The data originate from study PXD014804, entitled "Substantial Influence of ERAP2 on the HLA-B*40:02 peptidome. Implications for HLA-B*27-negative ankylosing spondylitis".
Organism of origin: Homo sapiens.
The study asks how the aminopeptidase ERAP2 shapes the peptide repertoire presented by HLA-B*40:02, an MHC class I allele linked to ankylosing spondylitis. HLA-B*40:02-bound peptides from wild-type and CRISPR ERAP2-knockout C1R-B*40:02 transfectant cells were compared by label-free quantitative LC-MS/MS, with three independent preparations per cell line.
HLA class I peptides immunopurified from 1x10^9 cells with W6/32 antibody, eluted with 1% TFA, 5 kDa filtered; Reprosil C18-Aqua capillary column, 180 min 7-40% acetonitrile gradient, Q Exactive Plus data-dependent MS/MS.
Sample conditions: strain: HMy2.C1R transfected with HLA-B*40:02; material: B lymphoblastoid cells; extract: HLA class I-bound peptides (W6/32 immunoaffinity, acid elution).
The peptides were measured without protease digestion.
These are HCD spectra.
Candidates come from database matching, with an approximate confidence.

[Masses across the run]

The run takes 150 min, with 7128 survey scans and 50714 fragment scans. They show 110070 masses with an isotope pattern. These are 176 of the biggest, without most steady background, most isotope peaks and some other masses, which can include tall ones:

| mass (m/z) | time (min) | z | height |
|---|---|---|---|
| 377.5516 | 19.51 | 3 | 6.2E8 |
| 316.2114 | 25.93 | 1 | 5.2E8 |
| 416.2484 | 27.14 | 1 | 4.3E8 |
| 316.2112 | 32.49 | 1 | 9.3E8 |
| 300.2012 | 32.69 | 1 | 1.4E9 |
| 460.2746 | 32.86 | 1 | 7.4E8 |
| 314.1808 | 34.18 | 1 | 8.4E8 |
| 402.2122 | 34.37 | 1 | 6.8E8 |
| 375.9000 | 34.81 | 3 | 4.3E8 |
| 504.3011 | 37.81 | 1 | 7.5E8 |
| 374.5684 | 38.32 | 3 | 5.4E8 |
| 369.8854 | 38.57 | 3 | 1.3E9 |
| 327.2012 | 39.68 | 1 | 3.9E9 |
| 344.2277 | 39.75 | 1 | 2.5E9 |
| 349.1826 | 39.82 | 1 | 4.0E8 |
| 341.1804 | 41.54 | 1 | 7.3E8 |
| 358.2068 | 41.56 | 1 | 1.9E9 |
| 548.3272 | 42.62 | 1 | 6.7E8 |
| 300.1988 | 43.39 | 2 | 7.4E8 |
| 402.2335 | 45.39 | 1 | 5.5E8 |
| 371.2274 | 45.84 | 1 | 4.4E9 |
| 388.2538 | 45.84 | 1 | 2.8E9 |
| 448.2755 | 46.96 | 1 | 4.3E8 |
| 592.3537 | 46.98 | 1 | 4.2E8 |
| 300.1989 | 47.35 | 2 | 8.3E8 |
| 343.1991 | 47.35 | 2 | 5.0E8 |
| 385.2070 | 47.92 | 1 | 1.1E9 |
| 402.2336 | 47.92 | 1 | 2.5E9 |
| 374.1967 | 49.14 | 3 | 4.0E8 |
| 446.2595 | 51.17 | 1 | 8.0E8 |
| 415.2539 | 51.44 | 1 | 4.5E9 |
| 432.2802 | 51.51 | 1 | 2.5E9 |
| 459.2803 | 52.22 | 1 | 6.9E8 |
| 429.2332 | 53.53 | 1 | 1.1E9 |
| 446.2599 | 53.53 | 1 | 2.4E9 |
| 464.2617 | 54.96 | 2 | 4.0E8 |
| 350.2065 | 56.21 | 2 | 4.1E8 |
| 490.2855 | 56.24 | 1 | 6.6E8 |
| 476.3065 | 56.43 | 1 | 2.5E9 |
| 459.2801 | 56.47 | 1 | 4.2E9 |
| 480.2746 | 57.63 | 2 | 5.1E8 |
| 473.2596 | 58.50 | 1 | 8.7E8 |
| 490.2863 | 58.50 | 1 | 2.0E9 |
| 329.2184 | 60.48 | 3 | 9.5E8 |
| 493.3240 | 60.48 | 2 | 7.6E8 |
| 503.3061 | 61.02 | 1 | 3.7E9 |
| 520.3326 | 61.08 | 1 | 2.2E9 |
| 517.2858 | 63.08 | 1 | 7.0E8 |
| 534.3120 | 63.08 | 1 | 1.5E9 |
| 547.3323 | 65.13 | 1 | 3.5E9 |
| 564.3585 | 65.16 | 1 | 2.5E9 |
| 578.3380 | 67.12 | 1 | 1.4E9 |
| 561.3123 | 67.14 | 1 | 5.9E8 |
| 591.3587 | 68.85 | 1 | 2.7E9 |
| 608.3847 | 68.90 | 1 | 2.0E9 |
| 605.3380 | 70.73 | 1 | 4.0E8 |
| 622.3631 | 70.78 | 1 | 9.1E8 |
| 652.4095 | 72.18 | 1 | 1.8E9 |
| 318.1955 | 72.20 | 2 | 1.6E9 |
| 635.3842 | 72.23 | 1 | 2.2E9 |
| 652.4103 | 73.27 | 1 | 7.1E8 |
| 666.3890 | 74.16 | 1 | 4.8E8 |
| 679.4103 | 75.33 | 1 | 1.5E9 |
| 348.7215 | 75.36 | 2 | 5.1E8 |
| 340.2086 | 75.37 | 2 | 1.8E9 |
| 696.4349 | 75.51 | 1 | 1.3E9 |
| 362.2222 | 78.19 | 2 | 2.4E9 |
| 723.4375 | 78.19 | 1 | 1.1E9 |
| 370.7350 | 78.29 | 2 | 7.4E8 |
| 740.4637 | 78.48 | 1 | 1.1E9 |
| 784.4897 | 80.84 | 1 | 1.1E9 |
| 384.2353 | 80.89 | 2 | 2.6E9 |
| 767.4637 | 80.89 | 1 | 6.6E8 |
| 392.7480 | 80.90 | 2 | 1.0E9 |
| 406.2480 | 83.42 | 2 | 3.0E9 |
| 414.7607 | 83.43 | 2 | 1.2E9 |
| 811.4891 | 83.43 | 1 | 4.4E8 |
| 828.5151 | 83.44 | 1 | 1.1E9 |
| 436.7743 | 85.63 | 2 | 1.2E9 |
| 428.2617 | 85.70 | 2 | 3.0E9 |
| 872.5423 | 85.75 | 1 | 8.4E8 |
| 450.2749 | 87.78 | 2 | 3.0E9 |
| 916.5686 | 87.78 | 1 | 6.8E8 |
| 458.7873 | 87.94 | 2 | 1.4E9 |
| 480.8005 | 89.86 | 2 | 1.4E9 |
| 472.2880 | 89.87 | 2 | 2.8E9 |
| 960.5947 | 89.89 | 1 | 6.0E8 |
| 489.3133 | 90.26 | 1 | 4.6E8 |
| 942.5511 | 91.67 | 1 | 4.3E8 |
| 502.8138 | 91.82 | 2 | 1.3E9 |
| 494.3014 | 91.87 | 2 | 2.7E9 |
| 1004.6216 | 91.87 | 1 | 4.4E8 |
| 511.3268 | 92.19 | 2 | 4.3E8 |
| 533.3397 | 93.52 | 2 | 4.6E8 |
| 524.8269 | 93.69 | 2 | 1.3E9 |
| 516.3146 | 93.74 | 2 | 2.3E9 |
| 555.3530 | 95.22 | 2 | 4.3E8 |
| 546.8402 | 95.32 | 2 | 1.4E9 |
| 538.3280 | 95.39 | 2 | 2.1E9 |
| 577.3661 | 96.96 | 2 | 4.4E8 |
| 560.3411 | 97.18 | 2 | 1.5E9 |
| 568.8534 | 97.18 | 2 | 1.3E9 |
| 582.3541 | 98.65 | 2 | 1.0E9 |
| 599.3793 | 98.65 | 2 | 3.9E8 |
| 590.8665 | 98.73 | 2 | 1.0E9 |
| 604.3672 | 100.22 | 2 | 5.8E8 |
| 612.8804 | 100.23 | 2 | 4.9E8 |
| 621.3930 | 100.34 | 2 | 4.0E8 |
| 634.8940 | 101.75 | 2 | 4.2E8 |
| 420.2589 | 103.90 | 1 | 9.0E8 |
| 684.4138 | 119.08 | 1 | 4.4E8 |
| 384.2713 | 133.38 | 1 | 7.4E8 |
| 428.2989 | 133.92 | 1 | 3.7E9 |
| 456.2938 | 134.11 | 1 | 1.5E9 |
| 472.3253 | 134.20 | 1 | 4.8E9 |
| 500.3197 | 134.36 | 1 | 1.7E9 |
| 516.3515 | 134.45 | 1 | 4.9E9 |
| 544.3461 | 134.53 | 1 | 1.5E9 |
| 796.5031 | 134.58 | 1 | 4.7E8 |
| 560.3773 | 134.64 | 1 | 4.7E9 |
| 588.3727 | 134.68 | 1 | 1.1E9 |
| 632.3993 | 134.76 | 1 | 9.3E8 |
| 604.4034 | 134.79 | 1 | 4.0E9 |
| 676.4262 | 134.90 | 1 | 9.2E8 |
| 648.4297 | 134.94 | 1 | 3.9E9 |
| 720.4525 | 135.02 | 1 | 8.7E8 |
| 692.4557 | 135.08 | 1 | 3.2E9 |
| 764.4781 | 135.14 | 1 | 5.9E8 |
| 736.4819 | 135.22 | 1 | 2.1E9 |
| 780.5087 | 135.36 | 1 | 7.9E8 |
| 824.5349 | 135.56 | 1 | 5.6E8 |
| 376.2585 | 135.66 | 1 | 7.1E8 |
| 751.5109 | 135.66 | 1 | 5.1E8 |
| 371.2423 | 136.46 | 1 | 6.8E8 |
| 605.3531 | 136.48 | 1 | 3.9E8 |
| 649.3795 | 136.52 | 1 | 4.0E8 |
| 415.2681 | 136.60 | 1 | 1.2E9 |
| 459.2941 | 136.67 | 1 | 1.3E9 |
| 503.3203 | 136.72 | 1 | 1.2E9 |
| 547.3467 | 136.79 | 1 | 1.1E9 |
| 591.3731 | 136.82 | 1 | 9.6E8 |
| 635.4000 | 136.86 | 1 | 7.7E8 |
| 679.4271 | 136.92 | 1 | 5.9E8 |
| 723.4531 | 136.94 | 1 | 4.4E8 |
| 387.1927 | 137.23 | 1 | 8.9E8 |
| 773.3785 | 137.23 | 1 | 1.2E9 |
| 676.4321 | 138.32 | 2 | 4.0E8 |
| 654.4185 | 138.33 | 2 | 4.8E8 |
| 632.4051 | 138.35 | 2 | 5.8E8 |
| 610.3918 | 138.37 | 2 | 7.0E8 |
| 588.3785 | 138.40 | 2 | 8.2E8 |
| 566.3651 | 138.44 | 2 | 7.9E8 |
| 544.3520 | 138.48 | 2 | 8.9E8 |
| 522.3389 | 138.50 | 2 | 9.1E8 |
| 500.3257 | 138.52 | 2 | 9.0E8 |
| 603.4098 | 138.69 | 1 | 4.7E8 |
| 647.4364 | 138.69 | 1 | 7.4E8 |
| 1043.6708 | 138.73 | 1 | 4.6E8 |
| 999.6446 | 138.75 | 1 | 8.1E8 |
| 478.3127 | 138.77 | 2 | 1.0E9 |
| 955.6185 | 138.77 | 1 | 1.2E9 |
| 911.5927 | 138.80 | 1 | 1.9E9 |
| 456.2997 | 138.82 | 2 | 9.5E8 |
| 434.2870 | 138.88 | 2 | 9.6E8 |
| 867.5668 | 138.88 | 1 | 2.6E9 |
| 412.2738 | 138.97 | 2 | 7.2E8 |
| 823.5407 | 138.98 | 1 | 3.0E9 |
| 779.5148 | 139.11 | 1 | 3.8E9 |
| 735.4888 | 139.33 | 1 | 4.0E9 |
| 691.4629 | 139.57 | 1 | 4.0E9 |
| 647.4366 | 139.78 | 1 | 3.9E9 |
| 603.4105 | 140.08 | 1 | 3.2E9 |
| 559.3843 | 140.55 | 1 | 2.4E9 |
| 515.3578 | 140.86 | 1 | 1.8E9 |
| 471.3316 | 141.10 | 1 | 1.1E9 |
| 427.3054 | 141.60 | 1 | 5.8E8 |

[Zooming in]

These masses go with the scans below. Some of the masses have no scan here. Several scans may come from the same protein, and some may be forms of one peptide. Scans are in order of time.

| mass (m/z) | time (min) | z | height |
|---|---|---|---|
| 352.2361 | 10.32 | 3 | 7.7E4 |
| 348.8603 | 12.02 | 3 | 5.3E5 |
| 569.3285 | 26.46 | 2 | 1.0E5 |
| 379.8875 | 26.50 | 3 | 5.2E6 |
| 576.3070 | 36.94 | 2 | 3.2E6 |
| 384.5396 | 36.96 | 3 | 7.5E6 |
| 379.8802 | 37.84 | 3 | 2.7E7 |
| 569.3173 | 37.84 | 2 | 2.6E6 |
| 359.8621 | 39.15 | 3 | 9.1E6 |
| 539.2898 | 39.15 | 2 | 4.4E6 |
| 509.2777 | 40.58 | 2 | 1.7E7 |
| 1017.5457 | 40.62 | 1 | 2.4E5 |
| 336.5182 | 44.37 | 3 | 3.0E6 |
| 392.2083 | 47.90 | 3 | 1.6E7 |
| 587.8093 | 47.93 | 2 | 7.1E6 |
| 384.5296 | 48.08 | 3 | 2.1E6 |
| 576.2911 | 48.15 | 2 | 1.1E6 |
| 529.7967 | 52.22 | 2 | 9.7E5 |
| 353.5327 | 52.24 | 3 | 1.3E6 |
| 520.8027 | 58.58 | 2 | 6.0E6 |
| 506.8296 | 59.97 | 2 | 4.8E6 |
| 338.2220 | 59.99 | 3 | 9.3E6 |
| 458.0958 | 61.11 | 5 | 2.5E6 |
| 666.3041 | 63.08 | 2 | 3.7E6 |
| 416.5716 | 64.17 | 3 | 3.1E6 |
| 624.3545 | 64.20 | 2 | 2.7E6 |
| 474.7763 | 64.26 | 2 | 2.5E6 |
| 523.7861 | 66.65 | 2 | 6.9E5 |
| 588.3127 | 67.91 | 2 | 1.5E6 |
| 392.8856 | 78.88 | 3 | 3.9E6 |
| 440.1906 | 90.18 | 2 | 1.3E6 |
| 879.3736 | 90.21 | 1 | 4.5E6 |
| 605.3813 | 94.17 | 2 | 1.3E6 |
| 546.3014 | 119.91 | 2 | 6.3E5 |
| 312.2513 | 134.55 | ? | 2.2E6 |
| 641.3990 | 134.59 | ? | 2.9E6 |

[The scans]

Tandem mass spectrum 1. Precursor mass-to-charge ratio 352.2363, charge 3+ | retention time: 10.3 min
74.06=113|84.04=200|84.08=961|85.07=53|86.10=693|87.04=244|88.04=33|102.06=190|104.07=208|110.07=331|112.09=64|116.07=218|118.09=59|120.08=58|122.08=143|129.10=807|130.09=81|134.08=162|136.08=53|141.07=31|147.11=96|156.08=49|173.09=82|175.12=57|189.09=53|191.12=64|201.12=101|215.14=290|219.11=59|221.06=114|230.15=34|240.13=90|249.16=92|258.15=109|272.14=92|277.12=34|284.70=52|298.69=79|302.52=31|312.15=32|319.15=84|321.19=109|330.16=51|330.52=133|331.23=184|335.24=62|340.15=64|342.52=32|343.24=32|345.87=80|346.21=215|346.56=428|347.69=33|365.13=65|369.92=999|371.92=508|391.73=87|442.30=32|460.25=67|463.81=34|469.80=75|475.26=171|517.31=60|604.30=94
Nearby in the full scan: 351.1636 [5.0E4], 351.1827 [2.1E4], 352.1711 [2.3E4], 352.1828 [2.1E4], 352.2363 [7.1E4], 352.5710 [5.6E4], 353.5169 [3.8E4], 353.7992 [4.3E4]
Assignments: 118.09 [y1 +V] | 215.14 [y2 +P] | 343.24 [y3 +K] | 442.30 [y4 +V] | 335.24 [y6++ +KV] | 463.81 [y8++ +EK] | 258.15 [b2 +KE] | 240.13 [b2-H2O] | 249.16 [b4-NH3++] | 298.69 [b5-NH3++] | 230.15 [a2] | 346.56 [prec-NH3+++] | 84.04 [imm E-H2O] | 84.08 [imm K-NH3] | 102.06 [imm E]
Interpretation: KEKKVVKPV
Estimated confidence: 90%

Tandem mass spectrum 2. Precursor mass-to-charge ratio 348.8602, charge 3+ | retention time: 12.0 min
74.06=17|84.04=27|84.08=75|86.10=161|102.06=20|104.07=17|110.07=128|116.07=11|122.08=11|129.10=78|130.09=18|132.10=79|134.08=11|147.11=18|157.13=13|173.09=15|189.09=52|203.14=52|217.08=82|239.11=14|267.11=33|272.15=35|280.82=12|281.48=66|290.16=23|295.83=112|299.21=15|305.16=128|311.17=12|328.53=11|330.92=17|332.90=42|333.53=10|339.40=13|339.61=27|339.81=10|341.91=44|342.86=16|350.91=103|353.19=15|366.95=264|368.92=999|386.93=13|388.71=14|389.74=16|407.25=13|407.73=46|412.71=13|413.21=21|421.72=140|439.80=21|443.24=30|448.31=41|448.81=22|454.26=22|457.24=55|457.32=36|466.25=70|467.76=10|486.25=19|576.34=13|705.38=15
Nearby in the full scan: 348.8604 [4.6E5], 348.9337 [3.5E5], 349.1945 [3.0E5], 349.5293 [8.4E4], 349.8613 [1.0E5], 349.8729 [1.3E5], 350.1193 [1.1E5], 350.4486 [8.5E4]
Assignments: 132.10 [y1 +L] | 203.14 [y2 +A] | 389.74 [y7++] | 454.26 [y8++ +E] | 267.11 [b2 +HE] | 705.38 [b6] | 353.19 [b6++] | 421.72 [b7++ +H] | 457.24 [b8++ +A] | 412.71 [b7-H2O++] | 413.21 [b7-NH3++] | 239.11 [a2] | 342.86 [prec-H2O+++] | 84.04 [imm E-H2O] | 84.08 [imm K-NH3] | 86.10 [imm L/I] | 102.06 [imm E] | 110.07 [imm H]
Interpretation: HEKRGPHAL
Estimated confidence: 99%

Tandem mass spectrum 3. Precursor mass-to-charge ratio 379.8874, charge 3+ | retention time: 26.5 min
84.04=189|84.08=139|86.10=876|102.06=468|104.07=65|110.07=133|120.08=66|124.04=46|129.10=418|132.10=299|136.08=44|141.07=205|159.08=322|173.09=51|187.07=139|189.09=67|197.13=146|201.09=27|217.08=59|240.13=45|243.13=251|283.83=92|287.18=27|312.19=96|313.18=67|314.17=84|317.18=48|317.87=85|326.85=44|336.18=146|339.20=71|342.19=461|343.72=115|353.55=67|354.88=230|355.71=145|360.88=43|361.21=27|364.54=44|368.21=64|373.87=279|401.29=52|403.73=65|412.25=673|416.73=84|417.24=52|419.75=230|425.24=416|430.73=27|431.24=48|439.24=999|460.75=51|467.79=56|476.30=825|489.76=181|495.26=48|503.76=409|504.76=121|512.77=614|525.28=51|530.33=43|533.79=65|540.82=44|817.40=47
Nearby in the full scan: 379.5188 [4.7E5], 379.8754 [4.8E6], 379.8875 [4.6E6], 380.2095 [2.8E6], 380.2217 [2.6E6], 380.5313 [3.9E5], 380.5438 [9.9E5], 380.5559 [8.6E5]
Assignments: 132.10 [y1 +L] | 401.29 [y3 +LR] | 530.33 [y4 +E] | 343.72 [y5++ +R] | 412.25 [y6++ +H] | 476.30 [y7++ +K] | 317.87 [y7+++] | 540.82 [y8++ +E] | 360.88 [y8+++] | 187.07 [b2 +GE] | 403.73 [y6-NH3++] | 467.79 [y7-NH3++] | 416.73 [b7-H2O++] | 159.08 [a2] | 84.04 [imm E-H2O] | 84.08 [imm K-NH3] | 86.10 [imm L/I] | 102.06 [imm E] | 110.07 [imm H]
Interpretation: GEKHRELRL
Estimated confidence: 99%

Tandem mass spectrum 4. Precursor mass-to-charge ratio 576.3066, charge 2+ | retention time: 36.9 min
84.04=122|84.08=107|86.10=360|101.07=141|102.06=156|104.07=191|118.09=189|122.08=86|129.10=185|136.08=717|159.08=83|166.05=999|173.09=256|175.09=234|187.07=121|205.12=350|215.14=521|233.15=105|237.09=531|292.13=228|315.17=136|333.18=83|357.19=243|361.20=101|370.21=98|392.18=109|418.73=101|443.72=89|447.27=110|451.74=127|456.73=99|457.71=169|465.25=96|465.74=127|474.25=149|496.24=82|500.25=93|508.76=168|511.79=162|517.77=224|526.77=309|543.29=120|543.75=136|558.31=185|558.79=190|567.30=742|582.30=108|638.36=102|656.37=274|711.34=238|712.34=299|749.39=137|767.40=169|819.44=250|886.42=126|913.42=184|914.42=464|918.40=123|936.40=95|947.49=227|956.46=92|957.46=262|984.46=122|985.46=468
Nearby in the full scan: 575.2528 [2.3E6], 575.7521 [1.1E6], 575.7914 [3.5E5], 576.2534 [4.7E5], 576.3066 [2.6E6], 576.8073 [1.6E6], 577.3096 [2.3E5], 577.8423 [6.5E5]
Assignments: 118.09 [y1 +V] | 205.12 [y2 +S] | 333.18 [y3 +Q] | 496.24 [y4 +Y] | 447.27 [y7++ +RKI] | 511.79 [y8++ +E] | 543.29 [b4] | 656.37 [b5 +I] | 819.44 [b6 +Y] | 947.49 [b7 +Q] | 474.25 [b7++] | 517.77 [b8++ +S] | 315.17 [y3-H2O] | 638.36 [b5-H2O] | 465.25 [b7-H2O++] | 465.74 [b7-NH3++] | 508.76 [b8-H2O++] | 102.06 [a1] | 567.30 [prec-H2O++] | 84.04 [imm E-H2O] | 84.08 [imm K-NH3] | 86.10 [imm L/I] | 101.07 [imm Q] | 136.08 [imm Y]
Interpretation: EERKIYQSV
Estimated confidence: 99%

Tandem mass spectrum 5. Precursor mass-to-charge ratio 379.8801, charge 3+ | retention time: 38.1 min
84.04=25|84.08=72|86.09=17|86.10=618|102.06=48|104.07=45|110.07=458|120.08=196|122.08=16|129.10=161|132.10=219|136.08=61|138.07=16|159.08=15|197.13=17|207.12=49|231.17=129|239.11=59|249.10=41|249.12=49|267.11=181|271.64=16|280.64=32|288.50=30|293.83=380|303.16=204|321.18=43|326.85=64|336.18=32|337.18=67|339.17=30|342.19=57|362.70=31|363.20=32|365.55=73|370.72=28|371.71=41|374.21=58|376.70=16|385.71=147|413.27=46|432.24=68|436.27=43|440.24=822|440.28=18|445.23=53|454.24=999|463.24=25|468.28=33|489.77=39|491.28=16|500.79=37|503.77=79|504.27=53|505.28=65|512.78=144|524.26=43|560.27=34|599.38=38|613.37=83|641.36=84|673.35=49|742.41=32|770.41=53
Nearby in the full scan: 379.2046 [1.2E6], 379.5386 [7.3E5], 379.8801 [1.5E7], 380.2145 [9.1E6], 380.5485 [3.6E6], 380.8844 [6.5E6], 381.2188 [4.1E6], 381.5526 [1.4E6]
Assignments: 132.10 [y1 +L] | 231.17 [y2 +V] | 436.27 [y7++] | 500.79 [y8++ +E] | 267.11 [b2 +HE] | 560.27 [b4 +HR] | 280.64 [b4++] | 673.35 [b5 +L] | 337.18 [b5++] | 770.41 [b6 +P] | 385.71 [b6++] | 454.24 [b7++ +H] | 503.77 [b8++ +V] | 249.10 [b2-H2O] | 376.70 [b6-H2O++] | 445.23 [b7-H2O++] | 239.11 [a2] | 742.41 [a6] | 374.21 [prec-NH3+++] | 84.04 [imm E-H2O] | 86.10 [imm L/I] | 102.06 [imm E] | 110.07 [imm H]
Interpretation: HEHRLPHVL
Estimated confidence: 99%

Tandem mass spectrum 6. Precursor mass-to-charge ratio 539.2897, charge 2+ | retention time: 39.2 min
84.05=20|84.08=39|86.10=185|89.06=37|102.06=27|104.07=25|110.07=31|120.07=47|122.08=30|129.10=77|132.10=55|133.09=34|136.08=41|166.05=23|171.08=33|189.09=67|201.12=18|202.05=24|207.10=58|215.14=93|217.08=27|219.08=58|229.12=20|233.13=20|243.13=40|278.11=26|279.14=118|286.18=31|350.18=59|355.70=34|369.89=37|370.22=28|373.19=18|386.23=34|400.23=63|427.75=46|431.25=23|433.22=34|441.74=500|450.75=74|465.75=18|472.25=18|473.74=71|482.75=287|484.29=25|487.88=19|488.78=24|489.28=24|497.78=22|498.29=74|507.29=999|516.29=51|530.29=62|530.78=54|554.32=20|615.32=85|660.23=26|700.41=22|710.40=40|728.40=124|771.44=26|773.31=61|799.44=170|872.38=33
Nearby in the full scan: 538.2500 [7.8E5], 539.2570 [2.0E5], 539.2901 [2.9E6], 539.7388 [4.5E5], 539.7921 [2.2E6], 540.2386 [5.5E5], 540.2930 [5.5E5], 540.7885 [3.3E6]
Assignments: 132.10 [y1 +L] | 279.14 [y2 +M(+15.99)] | 350.18 [y3 +A] | 431.25 [y7++] | 217.08 [b2 +SE] | 373.19 [b3 +R] | 615.32 [b5 +NK] | 728.40 [b6 +L] | 799.44 [b7 +A] | 400.23 [b7++] | 473.74 [b8++ +M(+15.99)] | 215.14 [y2-CH4SO] | 286.18 [y3-CH4SO] | 710.40 [b6-H2O] | 355.70 [b6-H2O++] | 189.09 [a2] | 700.41 [a6] | 507.29 [prec-CH4SO++] | 530.29 [prec-H2O++] | 530.78 [prec-NH3++] | 84.05 [imm E-H2O] | 84.08 [imm K-NH3] | 86.10 [imm L/I] | 102.06 [imm E]
Interpretation: SERNKLAM(+15.99)L
Estimated confidence: 99%

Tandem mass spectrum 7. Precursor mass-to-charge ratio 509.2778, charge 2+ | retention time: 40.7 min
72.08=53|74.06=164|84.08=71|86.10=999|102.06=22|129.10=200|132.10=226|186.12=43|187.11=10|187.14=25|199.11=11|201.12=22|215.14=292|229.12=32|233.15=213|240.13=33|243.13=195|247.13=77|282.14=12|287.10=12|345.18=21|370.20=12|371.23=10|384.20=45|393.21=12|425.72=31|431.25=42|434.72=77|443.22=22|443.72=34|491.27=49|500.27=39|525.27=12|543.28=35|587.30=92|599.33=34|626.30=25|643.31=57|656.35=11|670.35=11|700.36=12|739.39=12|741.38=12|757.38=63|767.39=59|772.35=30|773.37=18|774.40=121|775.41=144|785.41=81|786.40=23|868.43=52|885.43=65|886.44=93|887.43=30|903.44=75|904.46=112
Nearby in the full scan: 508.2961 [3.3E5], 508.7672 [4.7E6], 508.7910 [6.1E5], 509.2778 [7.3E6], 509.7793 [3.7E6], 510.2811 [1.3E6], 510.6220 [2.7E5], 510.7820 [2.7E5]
Assignments: 132.10 [y1 +L] | 233.15 [y2 +T] | 431.25 [y4 +PT] | 775.41 [y7 +KTD] | 904.46 [y8 +E] | 243.13 [b2 +IE] | 371.23 [b3 +K] | 587.30 [b5 +TD] | 785.41 [b7 +PT] | 393.21 [b7++] | 443.72 [b8++ +T] | 887.43 [y8-NH3] | 767.39 [b7-H2O] | 384.20 [b7-H2O++] | 868.43 [b8-H2O] | 434.72 [b8-H2O++] | 215.14 [a2] | 500.27 [prec-H2O++] | 199.11 [internal PT] | 345.18 [internal KTD] | 74.06 [imm T] | 84.08 [imm K-NH3] | 86.10 [imm L/I] | 102.06 [imm E]
Interpretation: IEKTDPTTL
Estimated confidence: 99%

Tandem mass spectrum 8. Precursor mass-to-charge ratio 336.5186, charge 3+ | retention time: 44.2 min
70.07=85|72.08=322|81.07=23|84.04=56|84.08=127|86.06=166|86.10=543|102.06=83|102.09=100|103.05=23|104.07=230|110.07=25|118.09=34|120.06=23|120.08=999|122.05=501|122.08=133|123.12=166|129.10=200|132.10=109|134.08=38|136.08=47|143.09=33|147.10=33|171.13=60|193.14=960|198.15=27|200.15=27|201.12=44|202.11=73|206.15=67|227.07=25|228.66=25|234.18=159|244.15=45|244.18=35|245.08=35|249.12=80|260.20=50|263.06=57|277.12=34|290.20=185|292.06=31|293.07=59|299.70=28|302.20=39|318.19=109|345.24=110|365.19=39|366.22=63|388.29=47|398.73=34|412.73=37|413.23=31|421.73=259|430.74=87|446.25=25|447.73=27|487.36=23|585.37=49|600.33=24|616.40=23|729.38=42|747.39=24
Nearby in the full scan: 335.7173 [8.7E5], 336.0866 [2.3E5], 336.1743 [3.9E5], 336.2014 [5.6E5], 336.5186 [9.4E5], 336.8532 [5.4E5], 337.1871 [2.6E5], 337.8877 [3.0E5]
Assignments: 132.10 [y1 +L] | 260.20 [y2 +K] | 388.29 [y3 +K] | 487.36 [y4 +V] | 244.18 [y4++] | 616.40 [y5 +E] | 366.22 [y6++ +D] | 430.74 [y7++ +E] | 277.12 [b2 +FE] | 299.70 [y5-H2O++] | 421.73 [y7-H2O++] | 249.12 [a2] | 72.08 [imm V] | 84.04 [imm E-H2O] | 84.08 [imm K-NH3] | 86.10 [imm L/I] | 102.06 [imm E] | 120.08 [imm F]
Interpretation: FEDEVKKL
Estimated confidence: 99%

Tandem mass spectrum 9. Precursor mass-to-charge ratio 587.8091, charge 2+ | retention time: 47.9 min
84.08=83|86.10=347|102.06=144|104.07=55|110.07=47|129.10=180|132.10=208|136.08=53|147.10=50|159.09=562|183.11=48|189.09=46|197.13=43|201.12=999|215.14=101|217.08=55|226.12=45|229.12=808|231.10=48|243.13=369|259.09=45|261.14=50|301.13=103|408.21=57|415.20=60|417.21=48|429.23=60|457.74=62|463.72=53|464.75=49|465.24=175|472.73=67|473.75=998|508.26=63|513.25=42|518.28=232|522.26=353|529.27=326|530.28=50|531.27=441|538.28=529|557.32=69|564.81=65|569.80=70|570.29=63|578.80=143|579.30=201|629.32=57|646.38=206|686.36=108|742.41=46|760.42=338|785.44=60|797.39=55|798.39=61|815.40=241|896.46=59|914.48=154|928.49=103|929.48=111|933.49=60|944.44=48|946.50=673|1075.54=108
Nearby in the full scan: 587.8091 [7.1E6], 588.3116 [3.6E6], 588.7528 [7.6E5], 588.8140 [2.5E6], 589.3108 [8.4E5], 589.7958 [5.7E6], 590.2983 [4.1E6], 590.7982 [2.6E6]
Assignments: 132.10 [y1 +L] | 261.14 [y2 +E] | 518.28 [y4 +KE] | 646.38 [y5 +K] | 760.42 [y6 +N] | 946.50 [y7 +W] | 473.75 [y7++] | 1075.54 [y8 +E] | 538.28 [y8++] | 229.12 [b2 +VE] | 415.20 [b3 +W] | 785.44 [b6 +NKK] | 914.48 [b7 +E] | 457.74 [b7++] | 522.26 [b8++ +E] | 243.13 [y2-H2O] | 742.41 [y6-H2O] | 928.49 [y7-H2O] | 929.48 [y7-NH3] | 464.75 [y7-H2O++] | 465.24 [y7-NH3++] | 529.27 [y8-H2O++] | 896.46 [b7-H2O] | 513.25 [b8-H2O++] | 201.12 [a2] | 578.80 [prec-H2O++] | 579.30 [prec-NH3++] | 231.10 [internal EE-CO] | 259.09 [internal EE] | 301.13 [internal WN] | 429.23 [internal WNK] | 557.32 [internal WNKK] | 84.08 [imm K-NH3] | 86.10 [imm L/I] | 102.06 [imm E] | 159.09 [imm W]
Interpretation: VEWNKKEEL
Estimated confidence: 99%

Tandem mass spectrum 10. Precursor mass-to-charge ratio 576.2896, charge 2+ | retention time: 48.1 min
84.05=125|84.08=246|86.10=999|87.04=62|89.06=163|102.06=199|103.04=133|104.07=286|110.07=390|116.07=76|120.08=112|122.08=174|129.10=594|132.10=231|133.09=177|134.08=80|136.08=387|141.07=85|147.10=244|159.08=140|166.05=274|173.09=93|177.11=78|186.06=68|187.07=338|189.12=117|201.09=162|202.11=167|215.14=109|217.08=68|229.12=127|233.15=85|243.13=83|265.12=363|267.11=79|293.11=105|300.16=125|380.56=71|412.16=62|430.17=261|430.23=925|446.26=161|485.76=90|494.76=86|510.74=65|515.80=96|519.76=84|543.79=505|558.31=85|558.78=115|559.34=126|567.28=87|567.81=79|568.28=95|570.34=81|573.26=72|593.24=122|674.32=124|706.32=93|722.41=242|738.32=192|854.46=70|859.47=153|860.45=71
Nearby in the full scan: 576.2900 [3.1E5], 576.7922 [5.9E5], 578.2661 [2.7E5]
Assignments: 132.10 [y1 +L] | 189.12 [y2 +G] | 446.26 [y4 +KE] | 559.34 [y5 +I] | 722.41 [y6 +Y] | 859.47 [y7 +H] | 430.23 [y7++] | 494.76 [y8++ +E] | 293.11 [b2 +YE] | 430.17 [b3 +H] | 593.24 [b4 +Y] | 706.32 [b5 +I] | 510.74 [b8++ +KEG] | 300.16 [y3-H2O] | 485.76 [y8-H2O++] | 412.16 [b3-H2O] | 265.12 [a2] | 567.28 [prec-H2O++] | 159.08 [internal EG-CO] | 187.07 [internal EG] | 267.11 [internal EH] | 84.05 [imm E-H2O] | 84.08 [imm K-NH3] | 86.10 [imm L/I] | 102.06 [imm E] | 110.07 [imm H] | 136.08 [imm Y]
Interpretation: YEHYIKEGL
Estimated confidence: 99%

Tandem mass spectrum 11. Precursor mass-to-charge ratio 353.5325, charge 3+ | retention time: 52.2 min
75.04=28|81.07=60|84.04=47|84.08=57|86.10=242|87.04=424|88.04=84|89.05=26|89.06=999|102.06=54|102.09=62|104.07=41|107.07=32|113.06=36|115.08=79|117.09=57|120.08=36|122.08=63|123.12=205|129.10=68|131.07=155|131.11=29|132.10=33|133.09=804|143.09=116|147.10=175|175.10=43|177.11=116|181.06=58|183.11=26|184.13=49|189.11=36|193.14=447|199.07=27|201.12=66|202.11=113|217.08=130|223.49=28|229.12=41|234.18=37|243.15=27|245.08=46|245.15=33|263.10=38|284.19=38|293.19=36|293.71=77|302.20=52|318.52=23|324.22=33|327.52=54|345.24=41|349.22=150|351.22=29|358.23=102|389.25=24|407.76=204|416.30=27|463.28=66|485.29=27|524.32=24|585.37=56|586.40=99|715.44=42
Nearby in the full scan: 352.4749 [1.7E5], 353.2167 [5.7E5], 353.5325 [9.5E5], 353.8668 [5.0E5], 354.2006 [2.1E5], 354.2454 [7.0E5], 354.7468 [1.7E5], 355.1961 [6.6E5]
Assignments: 132.10 [y1 +L] | 416.30 [y3 +KR] | 586.40 [y5 +GL] | 293.71 [y5++] | 715.44 [y6 +E] | 358.23 [y6++] | 407.76 [y7++ +V] | 245.08 [b2 +DE] | 349.22 [y6-H2O++] | 463.28 [y8-H2O++] | 88.04 [a1] | 217.08 [a2] | 84.04 [imm E-H2O] | 84.08 [imm K-NH3] | 86.10 [imm L/I] | 102.06 [imm E]
Interpretation: DEVEGLKRL
Estimated confidence: 99%

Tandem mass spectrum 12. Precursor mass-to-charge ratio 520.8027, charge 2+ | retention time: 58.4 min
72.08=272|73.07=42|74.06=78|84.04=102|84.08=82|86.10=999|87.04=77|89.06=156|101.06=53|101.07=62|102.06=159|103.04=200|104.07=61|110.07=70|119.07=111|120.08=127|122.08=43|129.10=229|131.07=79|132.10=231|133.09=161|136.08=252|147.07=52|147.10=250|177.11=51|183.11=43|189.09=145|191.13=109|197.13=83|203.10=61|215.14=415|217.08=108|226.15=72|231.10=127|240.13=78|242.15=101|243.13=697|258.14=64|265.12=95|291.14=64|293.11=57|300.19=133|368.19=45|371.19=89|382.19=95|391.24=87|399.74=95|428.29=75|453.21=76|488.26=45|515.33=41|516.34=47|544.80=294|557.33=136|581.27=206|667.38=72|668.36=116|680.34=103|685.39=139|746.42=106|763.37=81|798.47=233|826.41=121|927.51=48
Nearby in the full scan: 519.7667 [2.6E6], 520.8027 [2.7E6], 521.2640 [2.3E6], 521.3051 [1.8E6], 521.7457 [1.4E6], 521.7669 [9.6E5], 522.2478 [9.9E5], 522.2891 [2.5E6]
Assignments: 132.10 [y1 +L] | 300.19 [y3 +PA] | 428.29 [y4 +K] | 557.33 [y5 +E] | 685.39 [y6 +Q] | 798.47 [y7 +I] | 399.74 [y7++] | 927.51 [y8 +E] | 243.13 [b2 +LE] | 667.38 [y6-H2O] | 668.36 [y6-NH3] | 215.14 [a2] | 371.19 [internal EIQ] | 84.04 [imm E-H2O] | 84.08 [imm K-NH3] | 86.10 [imm L/I] | 101.07 [imm Q] | 102.06 [imm E]
Interpretation: LEIQEKPAL
Estimated confidence: 99%

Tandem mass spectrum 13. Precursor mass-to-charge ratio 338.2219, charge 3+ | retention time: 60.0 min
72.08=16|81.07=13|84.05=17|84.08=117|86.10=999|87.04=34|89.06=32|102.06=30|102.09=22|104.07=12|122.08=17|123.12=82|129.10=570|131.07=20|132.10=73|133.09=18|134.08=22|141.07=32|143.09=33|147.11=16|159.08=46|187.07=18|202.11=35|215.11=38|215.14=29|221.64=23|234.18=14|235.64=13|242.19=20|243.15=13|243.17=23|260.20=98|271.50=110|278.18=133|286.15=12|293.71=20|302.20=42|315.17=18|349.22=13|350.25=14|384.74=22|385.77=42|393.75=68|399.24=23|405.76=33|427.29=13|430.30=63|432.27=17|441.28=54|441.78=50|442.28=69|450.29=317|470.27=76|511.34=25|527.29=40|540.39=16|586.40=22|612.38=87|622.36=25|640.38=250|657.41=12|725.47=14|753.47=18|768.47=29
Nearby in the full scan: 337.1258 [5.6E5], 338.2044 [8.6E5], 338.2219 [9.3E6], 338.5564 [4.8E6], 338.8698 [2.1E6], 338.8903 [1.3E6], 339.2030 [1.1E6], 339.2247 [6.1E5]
Assignments: 132.10 [y1 +L] | 260.20 [y2 +K] | 430.30 [y4 +GL] | 385.77 [y7++ +RAI] | 450.29 [y8++ +E] | 399.24 [b3 +IER] | 470.27 [b4 +A] | 235.64 [b4++] | 640.38 [b6 +IG] | 753.47 [b7 +L] | 441.28 [b8++ +K] | 242.19 [y2-H2O] | 243.17 [y2-NH3] | 441.78 [y8-NH3++] | 622.36 [b6-H2O] | 432.27 [b8-H2O++] | 215.14 [a2] | 442.28 [a4] | 612.38 [a6] | 725.47 [a7] | 286.15 [internal ER] | 84.05 [imm E-H2O] | 84.08 [imm K-NH3] | 86.10 [imm L/I] | 102.06 [imm E]
Interpretation: IERAIGLKL
Estimated confidence: 99%

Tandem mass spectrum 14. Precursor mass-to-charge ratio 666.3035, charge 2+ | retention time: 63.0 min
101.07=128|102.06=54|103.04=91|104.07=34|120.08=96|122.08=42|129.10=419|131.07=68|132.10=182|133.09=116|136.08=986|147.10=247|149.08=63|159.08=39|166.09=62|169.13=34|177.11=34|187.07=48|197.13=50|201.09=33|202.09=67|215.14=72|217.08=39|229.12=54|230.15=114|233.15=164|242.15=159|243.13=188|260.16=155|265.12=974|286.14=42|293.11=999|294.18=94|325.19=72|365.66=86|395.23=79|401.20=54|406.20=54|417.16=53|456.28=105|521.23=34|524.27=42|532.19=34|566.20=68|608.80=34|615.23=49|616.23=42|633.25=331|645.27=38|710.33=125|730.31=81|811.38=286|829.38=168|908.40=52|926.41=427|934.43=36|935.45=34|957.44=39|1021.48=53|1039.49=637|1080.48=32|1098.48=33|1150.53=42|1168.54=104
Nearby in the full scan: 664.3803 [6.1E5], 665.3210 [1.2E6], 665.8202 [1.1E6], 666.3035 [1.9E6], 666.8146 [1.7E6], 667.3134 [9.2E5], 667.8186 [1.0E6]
Assignments: 166.09 [y1 +F] | 294.18 [y2 +K] | 395.23 [y3 +T] | 524.27 [y4 +E] | 710.33 [y6 +GE] | 811.38 [y7 +T] | 926.41 [y8 +D] | 1039.49 [y9 +I] | 1168.54 [y10 +E] | 293.11 [b2 +YE] | 406.20 [b3 +I] | 521.23 [b4 +D] | 908.40 [y8-H2O] | 1021.48 [y9-H2O] | 1150.53 [y10-H2O] | 265.12 [a2] | 159.08 [internal TG] | 187.07 [internal GE] | 215.14 [internal EI-CO] | 217.08 [internal DT] | 229.12 [internal ID] | 230.15 [internal TK] | 243.13 [internal EI] | 417.16 [internal TGEE] | 102.06 [imm E] | 120.08 [imm F] | 136.08 [imm Y]
Interpretation: YEIDTGEETKF
Estimated confidence: 99%

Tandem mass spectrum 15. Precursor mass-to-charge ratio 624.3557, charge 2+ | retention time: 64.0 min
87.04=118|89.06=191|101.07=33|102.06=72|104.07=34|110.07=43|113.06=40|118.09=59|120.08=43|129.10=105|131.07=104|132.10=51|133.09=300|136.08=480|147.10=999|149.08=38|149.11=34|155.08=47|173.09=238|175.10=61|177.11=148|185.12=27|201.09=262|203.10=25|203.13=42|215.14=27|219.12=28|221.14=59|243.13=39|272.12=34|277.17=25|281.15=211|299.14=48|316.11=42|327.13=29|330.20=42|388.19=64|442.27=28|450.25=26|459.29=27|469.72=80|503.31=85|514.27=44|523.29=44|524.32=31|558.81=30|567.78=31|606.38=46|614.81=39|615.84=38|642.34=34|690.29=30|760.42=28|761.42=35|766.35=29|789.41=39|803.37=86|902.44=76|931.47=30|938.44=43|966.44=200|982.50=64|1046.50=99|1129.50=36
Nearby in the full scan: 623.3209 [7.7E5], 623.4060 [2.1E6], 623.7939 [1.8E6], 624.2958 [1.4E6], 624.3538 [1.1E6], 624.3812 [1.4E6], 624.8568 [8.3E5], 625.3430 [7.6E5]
Assignments: 132.10 [y1 +L] | 459.29 [y4 +KQA] | 524.32 [y9++] | 201.09 [b2 +AE] | 272.12 [b3 +A] | 642.34 [b6 +EKL] | 789.41 [b7 +F] | 523.29 [b9++ +KQ] | 558.81 [b10++ +A] | 173.09 [a2] | 761.42 [a7] | 615.84 [prec-NH3++] | 101.07 [imm Q] | 102.06 [imm E] | 120.08 [imm F]
Interpretation: AEAEKLFKQAL
Estimated confidence: 99%

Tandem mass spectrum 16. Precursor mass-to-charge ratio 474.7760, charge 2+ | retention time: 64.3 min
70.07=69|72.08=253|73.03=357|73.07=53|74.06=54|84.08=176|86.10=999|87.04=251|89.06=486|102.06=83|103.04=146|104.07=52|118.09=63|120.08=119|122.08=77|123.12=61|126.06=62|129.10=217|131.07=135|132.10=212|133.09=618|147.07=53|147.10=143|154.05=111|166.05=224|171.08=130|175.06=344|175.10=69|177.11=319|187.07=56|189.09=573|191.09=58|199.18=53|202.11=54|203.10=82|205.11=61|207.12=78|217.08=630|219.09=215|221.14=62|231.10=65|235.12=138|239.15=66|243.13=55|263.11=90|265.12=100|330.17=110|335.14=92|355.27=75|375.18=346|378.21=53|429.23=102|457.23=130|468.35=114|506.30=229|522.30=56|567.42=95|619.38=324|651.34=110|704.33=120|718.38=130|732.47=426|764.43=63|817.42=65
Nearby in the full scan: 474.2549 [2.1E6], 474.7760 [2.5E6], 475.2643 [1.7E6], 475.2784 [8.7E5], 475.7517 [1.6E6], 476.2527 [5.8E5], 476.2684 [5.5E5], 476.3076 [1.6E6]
Assignments: 166.05 [y1 +M(+15.99)] | 265.12 [y2 +V] | 378.21 [y3 +I] | 506.30 [y4 +K] | 619.38 [y5 +I] | 732.47 [y6 +L] | 217.08 [b2 +SE] | 330.17 [b3 +L] | 189.09 [a2] | 355.27 [internal LIK] | 468.35 [internal LIKI] | 72.08 [imm V] | 84.08 [imm K-NH3] | 86.10 [imm L/I] | 102.06 [imm E]
Interpretation: SELIKIVM(+15.99)
Estimated confidence: 99%

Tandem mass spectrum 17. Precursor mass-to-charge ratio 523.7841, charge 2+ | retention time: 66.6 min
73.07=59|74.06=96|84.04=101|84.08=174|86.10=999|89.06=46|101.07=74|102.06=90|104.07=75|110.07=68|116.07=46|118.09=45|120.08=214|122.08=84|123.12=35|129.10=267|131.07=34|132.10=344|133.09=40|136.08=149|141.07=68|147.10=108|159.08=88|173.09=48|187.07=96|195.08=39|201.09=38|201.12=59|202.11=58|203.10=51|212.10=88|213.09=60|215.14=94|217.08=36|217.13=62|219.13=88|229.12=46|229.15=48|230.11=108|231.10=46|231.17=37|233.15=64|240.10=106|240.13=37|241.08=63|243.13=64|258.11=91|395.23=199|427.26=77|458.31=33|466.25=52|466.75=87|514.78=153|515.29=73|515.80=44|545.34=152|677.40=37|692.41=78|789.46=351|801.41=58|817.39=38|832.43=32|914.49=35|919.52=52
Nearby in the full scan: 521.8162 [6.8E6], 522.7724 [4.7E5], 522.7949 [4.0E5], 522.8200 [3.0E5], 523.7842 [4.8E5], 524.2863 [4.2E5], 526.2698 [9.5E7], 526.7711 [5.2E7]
Assignments: 132.10 [y1 +L] | 231.17 [y2 +V] | 458.31 [y4 +AR] | 545.34 [y5 +S] | 692.41 [y6 +F] | 789.46 [y7 +P] | 395.23 [y7++] | 258.11 [b2 +QE] | 240.10 [b2-H2O] | 241.08 [b2-NH3] | 101.07 [a1] | 230.11 [a2] | 514.78 [prec-H2O++] | 141.07 [internal SA-H2O] | 159.08 [internal SA] | 84.04 [imm E-H2O] | 86.10 [imm L/I] | 102.06 [imm E] | 120.08 [imm F]
Interpretation: QEPFSARVL
Estimated confidence: 99%

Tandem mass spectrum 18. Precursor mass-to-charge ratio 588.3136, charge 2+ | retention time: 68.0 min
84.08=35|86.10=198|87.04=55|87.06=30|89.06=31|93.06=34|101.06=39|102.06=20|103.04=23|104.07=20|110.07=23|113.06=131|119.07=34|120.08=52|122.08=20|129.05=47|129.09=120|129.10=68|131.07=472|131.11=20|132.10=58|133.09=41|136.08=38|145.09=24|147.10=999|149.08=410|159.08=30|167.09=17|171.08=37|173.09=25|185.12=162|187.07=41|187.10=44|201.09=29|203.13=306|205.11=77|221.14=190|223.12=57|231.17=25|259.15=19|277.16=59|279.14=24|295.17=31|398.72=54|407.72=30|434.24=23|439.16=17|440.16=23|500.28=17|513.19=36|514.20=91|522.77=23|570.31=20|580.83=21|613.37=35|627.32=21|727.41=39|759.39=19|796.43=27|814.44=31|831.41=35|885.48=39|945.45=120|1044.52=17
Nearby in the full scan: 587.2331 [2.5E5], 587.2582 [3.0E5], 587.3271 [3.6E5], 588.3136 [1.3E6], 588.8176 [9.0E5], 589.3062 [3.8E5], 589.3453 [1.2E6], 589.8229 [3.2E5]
Assignments: 132.10 [y1 +L] | 231.17 [y2 +V] | 187.07 [b2 +GE] | 627.32 [b7] | 831.41 [b9 +GF] | 945.45 [b10 +N] | 1044.52 [b11 +V] | 522.77 [b11++] | 159.08 [a2] | 86.10 [imm L/I] | 87.06 [imm N] | 102.06 [imm E] | 120.08 [imm F]
Interpretation: GEAARAAGFNVL
Estimated confidence: 75%

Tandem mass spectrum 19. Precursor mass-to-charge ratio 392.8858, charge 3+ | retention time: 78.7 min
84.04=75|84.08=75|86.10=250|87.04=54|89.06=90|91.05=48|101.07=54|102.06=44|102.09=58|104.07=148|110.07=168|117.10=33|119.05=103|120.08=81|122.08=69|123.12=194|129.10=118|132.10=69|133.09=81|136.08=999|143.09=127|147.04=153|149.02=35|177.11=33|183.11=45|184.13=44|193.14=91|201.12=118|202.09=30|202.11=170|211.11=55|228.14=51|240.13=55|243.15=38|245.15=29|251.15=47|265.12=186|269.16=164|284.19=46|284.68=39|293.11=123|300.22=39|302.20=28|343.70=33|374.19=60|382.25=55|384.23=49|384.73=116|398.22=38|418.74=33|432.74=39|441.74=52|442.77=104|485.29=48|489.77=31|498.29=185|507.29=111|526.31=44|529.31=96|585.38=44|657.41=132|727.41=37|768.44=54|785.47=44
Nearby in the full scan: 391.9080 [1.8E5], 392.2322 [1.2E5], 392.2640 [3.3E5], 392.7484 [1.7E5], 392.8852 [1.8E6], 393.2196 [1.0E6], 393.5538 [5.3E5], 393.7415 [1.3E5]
Assignments: 132.10 [y1 +L] | 269.16 [y2 +H] | 382.25 [y3 +L] | 529.31 [y4 +F] | 657.41 [y5 +K] | 785.47 [y6 +Q] | 442.77 [y7++ +V] | 507.29 [y8++ +E] | 293.11 [b2 +YE] | 251.15 [y2-H2O] | 768.44 [y6-NH3] | 384.73 [y6-NH3++] | 498.29 [y8-H2O++] | 265.12 [a2] | 228.14 [internal VQ] | 398.22 [internal FLH] | 526.31 [internal KFLH] | 84.04 [imm E-H2O] | 84.08 [imm K-NH3] | 86.10 [imm L/I] | 101.07 [imm Q] | 102.06 [imm E] | 110.07 [imm H] | 120.08 [imm F] | 136.08 [imm Y]
Interpretation: YEVQKFLHL
Estimated confidence: 99%

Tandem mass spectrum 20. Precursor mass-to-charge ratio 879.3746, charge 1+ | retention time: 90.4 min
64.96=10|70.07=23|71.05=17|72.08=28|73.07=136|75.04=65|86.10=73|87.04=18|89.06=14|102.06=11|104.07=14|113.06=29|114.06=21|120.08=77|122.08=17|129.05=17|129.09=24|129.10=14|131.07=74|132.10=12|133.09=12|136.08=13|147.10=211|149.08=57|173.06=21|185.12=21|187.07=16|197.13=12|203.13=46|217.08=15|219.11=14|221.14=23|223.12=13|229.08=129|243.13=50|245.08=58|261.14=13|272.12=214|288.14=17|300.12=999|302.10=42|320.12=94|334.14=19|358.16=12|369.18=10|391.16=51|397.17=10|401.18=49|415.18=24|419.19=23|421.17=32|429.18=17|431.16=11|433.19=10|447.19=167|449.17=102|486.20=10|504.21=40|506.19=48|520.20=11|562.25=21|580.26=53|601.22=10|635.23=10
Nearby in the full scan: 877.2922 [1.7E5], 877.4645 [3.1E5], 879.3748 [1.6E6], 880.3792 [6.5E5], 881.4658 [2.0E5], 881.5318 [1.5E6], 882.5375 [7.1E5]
Assignments: 132.10 [y1 +L] | 261.14 [y2 +E] | 433.19 [y4 +GD] | 580.26 [y5 +F] | 114.06 [b1 +(+42.01)-A] | 229.08 [b2 +D] | 300.12 [b3 +A] | 447.19 [b4 +F] | 504.21 [b5 +G] | 243.13 [y2-H2O] | 358.16 [y3-H2O] | 415.18 [y4-H2O] | 562.25 [y5-H2O] | 429.18 [b4-H2O] | 486.20 [b5-H2O] | 601.22 [b6-H2O] | 272.12 [a3] | 419.19 [a4] | 173.06 [internal GD] | 187.07 [internal DA] | 217.08 [internal DE-CO] | 219.11 [internal AF] | 245.08 [internal DE] | 302.10 [internal GDE] | 320.12 [internal FGD] | 334.14 [internal DAF] | 391.16 [internal DAFG] | 449.17 [internal FGDE] | 86.10 [imm L/I] | 102.06 [imm E] | 120.08 [imm F]
Interpretation: (+42.01)-ADAFGDEL
Estimated confidence: 99%

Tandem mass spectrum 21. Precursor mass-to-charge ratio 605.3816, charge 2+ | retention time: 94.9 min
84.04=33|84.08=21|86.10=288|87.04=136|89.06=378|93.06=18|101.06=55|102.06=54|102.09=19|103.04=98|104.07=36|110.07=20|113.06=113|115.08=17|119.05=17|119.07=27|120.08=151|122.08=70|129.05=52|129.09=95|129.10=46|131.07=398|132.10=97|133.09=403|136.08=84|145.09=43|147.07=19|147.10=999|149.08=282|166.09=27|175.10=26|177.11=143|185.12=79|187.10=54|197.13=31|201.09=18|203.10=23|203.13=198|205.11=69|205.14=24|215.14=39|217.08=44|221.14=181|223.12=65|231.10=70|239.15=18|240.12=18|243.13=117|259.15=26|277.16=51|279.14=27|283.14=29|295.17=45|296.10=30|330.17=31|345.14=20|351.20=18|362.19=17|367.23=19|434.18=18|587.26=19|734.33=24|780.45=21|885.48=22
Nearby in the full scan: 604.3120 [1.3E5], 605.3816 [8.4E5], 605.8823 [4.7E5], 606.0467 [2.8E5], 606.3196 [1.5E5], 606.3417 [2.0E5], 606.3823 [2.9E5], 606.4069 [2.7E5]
Assignments: nothing assigned
Interpretation: unidentified

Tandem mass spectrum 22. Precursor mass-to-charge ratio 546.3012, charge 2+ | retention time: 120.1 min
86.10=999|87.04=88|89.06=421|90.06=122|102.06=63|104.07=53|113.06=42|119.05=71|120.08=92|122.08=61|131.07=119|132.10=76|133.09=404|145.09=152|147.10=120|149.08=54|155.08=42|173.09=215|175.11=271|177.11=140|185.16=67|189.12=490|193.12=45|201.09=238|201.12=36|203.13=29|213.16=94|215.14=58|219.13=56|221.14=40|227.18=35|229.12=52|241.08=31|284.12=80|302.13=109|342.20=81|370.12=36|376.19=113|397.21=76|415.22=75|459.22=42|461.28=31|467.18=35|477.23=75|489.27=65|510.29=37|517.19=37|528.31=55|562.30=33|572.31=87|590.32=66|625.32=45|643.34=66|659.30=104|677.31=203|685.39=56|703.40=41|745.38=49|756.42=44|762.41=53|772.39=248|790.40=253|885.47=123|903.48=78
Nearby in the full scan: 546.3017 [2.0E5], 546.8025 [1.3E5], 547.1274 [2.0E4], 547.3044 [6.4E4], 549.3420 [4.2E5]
Assignments: 90.06 [y1 +A] | 189.12 [y2 +V] | 201.09 [b2 +AE] | 302.13 [b3 +T] | 415.22 [b4 +L] | 677.31 [b6 +FD] | 790.40 [b7 +I] | 903.48 [b8 +L] | 284.12 [b3-H2O] | 397.21 [b4-H2O] | 659.30 [b6-H2O] | 772.39 [b7-H2O] | 885.47 [b8-H2O] | 173.09 [a2] | 762.41 [a7] | 185.16 [internal LV-CO] | 201.12 [internal DI-CO] | 213.16 [internal LV] | 215.14 [internal TL] | 227.18 [internal IL] | 229.12 [internal DI] | 342.20 [internal DIL] | 376.19 [internal LFD] | 477.23 [internal TLFD] | 489.27 [internal LFDI] | 86.10 [imm L/I] | 102.06 [imm E] | 120.08 [imm F]
Interpretation: AETLFDILVA
Estimated confidence: 99%

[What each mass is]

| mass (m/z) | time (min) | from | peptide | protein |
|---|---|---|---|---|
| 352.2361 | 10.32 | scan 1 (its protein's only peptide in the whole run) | KEKKVVKPV | CEP350 (rests on one peptide) |
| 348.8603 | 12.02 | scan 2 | HEKRGPHAL | HIVEP2 |
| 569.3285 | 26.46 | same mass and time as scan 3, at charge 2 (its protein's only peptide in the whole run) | GEKHRELRL | CCDC12 (rests on one peptide) |
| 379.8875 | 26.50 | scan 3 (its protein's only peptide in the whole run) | GEKHRELRL | CCDC12 (rests on one peptide) |
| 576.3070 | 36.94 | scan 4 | EERKIYQSV | HLTF |
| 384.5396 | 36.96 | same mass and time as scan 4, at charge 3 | EERKIYQSV | HLTF |
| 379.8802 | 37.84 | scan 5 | HEHRLPHVL | NUDT21 |
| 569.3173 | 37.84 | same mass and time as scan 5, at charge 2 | HEHRLPHVL | NUDT21 |
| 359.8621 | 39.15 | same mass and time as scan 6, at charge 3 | SERNKLAM(+15.99)L | BZW1 |
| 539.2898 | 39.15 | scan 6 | SERNKLAM(+15.99)L | BZW1 |
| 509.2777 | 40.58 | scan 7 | IEKTDPTTL | MTHFD1 |
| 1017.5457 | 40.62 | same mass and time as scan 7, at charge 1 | IEKTDPTTL | MTHFD1 |
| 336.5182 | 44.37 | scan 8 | FEDEVKKL | BZW1 |
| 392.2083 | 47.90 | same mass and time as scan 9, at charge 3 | VEWNKKEEL | BZW1 (or a close relative) |
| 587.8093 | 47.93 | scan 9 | VEWNKKEEL | BZW1 (or a close relative) |
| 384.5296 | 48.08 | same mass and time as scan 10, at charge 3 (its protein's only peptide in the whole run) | YEHYIKEGL | DDX20 (rests on one peptide) |
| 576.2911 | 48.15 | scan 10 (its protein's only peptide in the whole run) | YEHYIKEGL | DDX20 (rests on one peptide) |
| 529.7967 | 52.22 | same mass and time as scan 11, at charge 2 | DEVEGLKRL | NUDT21 |
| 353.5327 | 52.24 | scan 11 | DEVEGLKRL | NUDT21 |
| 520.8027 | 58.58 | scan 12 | LEIQEKPAL | CPSF3 |
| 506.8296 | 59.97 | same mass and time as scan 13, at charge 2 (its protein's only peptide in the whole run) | IERAIGLKL | EDF1 (rests on one peptide) |
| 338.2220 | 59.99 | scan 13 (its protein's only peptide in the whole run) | IERAIGLKL | EDF1 (rests on one peptide) |
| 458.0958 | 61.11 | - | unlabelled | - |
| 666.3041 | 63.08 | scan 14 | YEIDTGEETKF | HSPA14 |
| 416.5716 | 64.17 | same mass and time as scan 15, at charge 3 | AEAEKLFKQAL | ST7 |
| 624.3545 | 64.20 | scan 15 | AEAEKLFKQAL | ST7 |
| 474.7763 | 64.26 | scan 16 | SELIKIVM(+15.99) | SLC20A1 |
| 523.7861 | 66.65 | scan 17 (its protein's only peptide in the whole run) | QEPFSARVL | SOAT1 (rests on one peptide) |
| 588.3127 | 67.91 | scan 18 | GEAARAAGFNVL (uncertain) | HSPA14, if the peptide is right |
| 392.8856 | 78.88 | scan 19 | YEVQKFLHL | CFLAR |
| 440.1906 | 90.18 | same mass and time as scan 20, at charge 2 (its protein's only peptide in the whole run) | (+42.01)-ADAFGDEL | MTREX (rests on one peptide) |
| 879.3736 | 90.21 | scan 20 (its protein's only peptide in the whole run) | (+42.01)-ADAFGDEL | MTREX (rests on one peptide) |
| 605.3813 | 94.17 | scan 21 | unlabelled | - |
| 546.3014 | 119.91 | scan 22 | AETLFDILVA | BZW1 |
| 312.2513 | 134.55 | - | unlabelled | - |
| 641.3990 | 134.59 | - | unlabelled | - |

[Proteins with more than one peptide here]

- Scans 5 and 11: 2 peptides of Cleavage and polyadenylation specificity factor subunit 5 (NUDT21, O43809). These scans cover residues 87-95 and 116-124 of its 227 residues.
- Scans 6, 8, 9 and 22: 4 peptides of eIF5-mimic protein 2 (BZW1, Q7L1Q6). These scans cover residues 67-76, 128-135, 145-153 and 304-312 of its 419 residues. 1 of the peptides could also come from a close relative.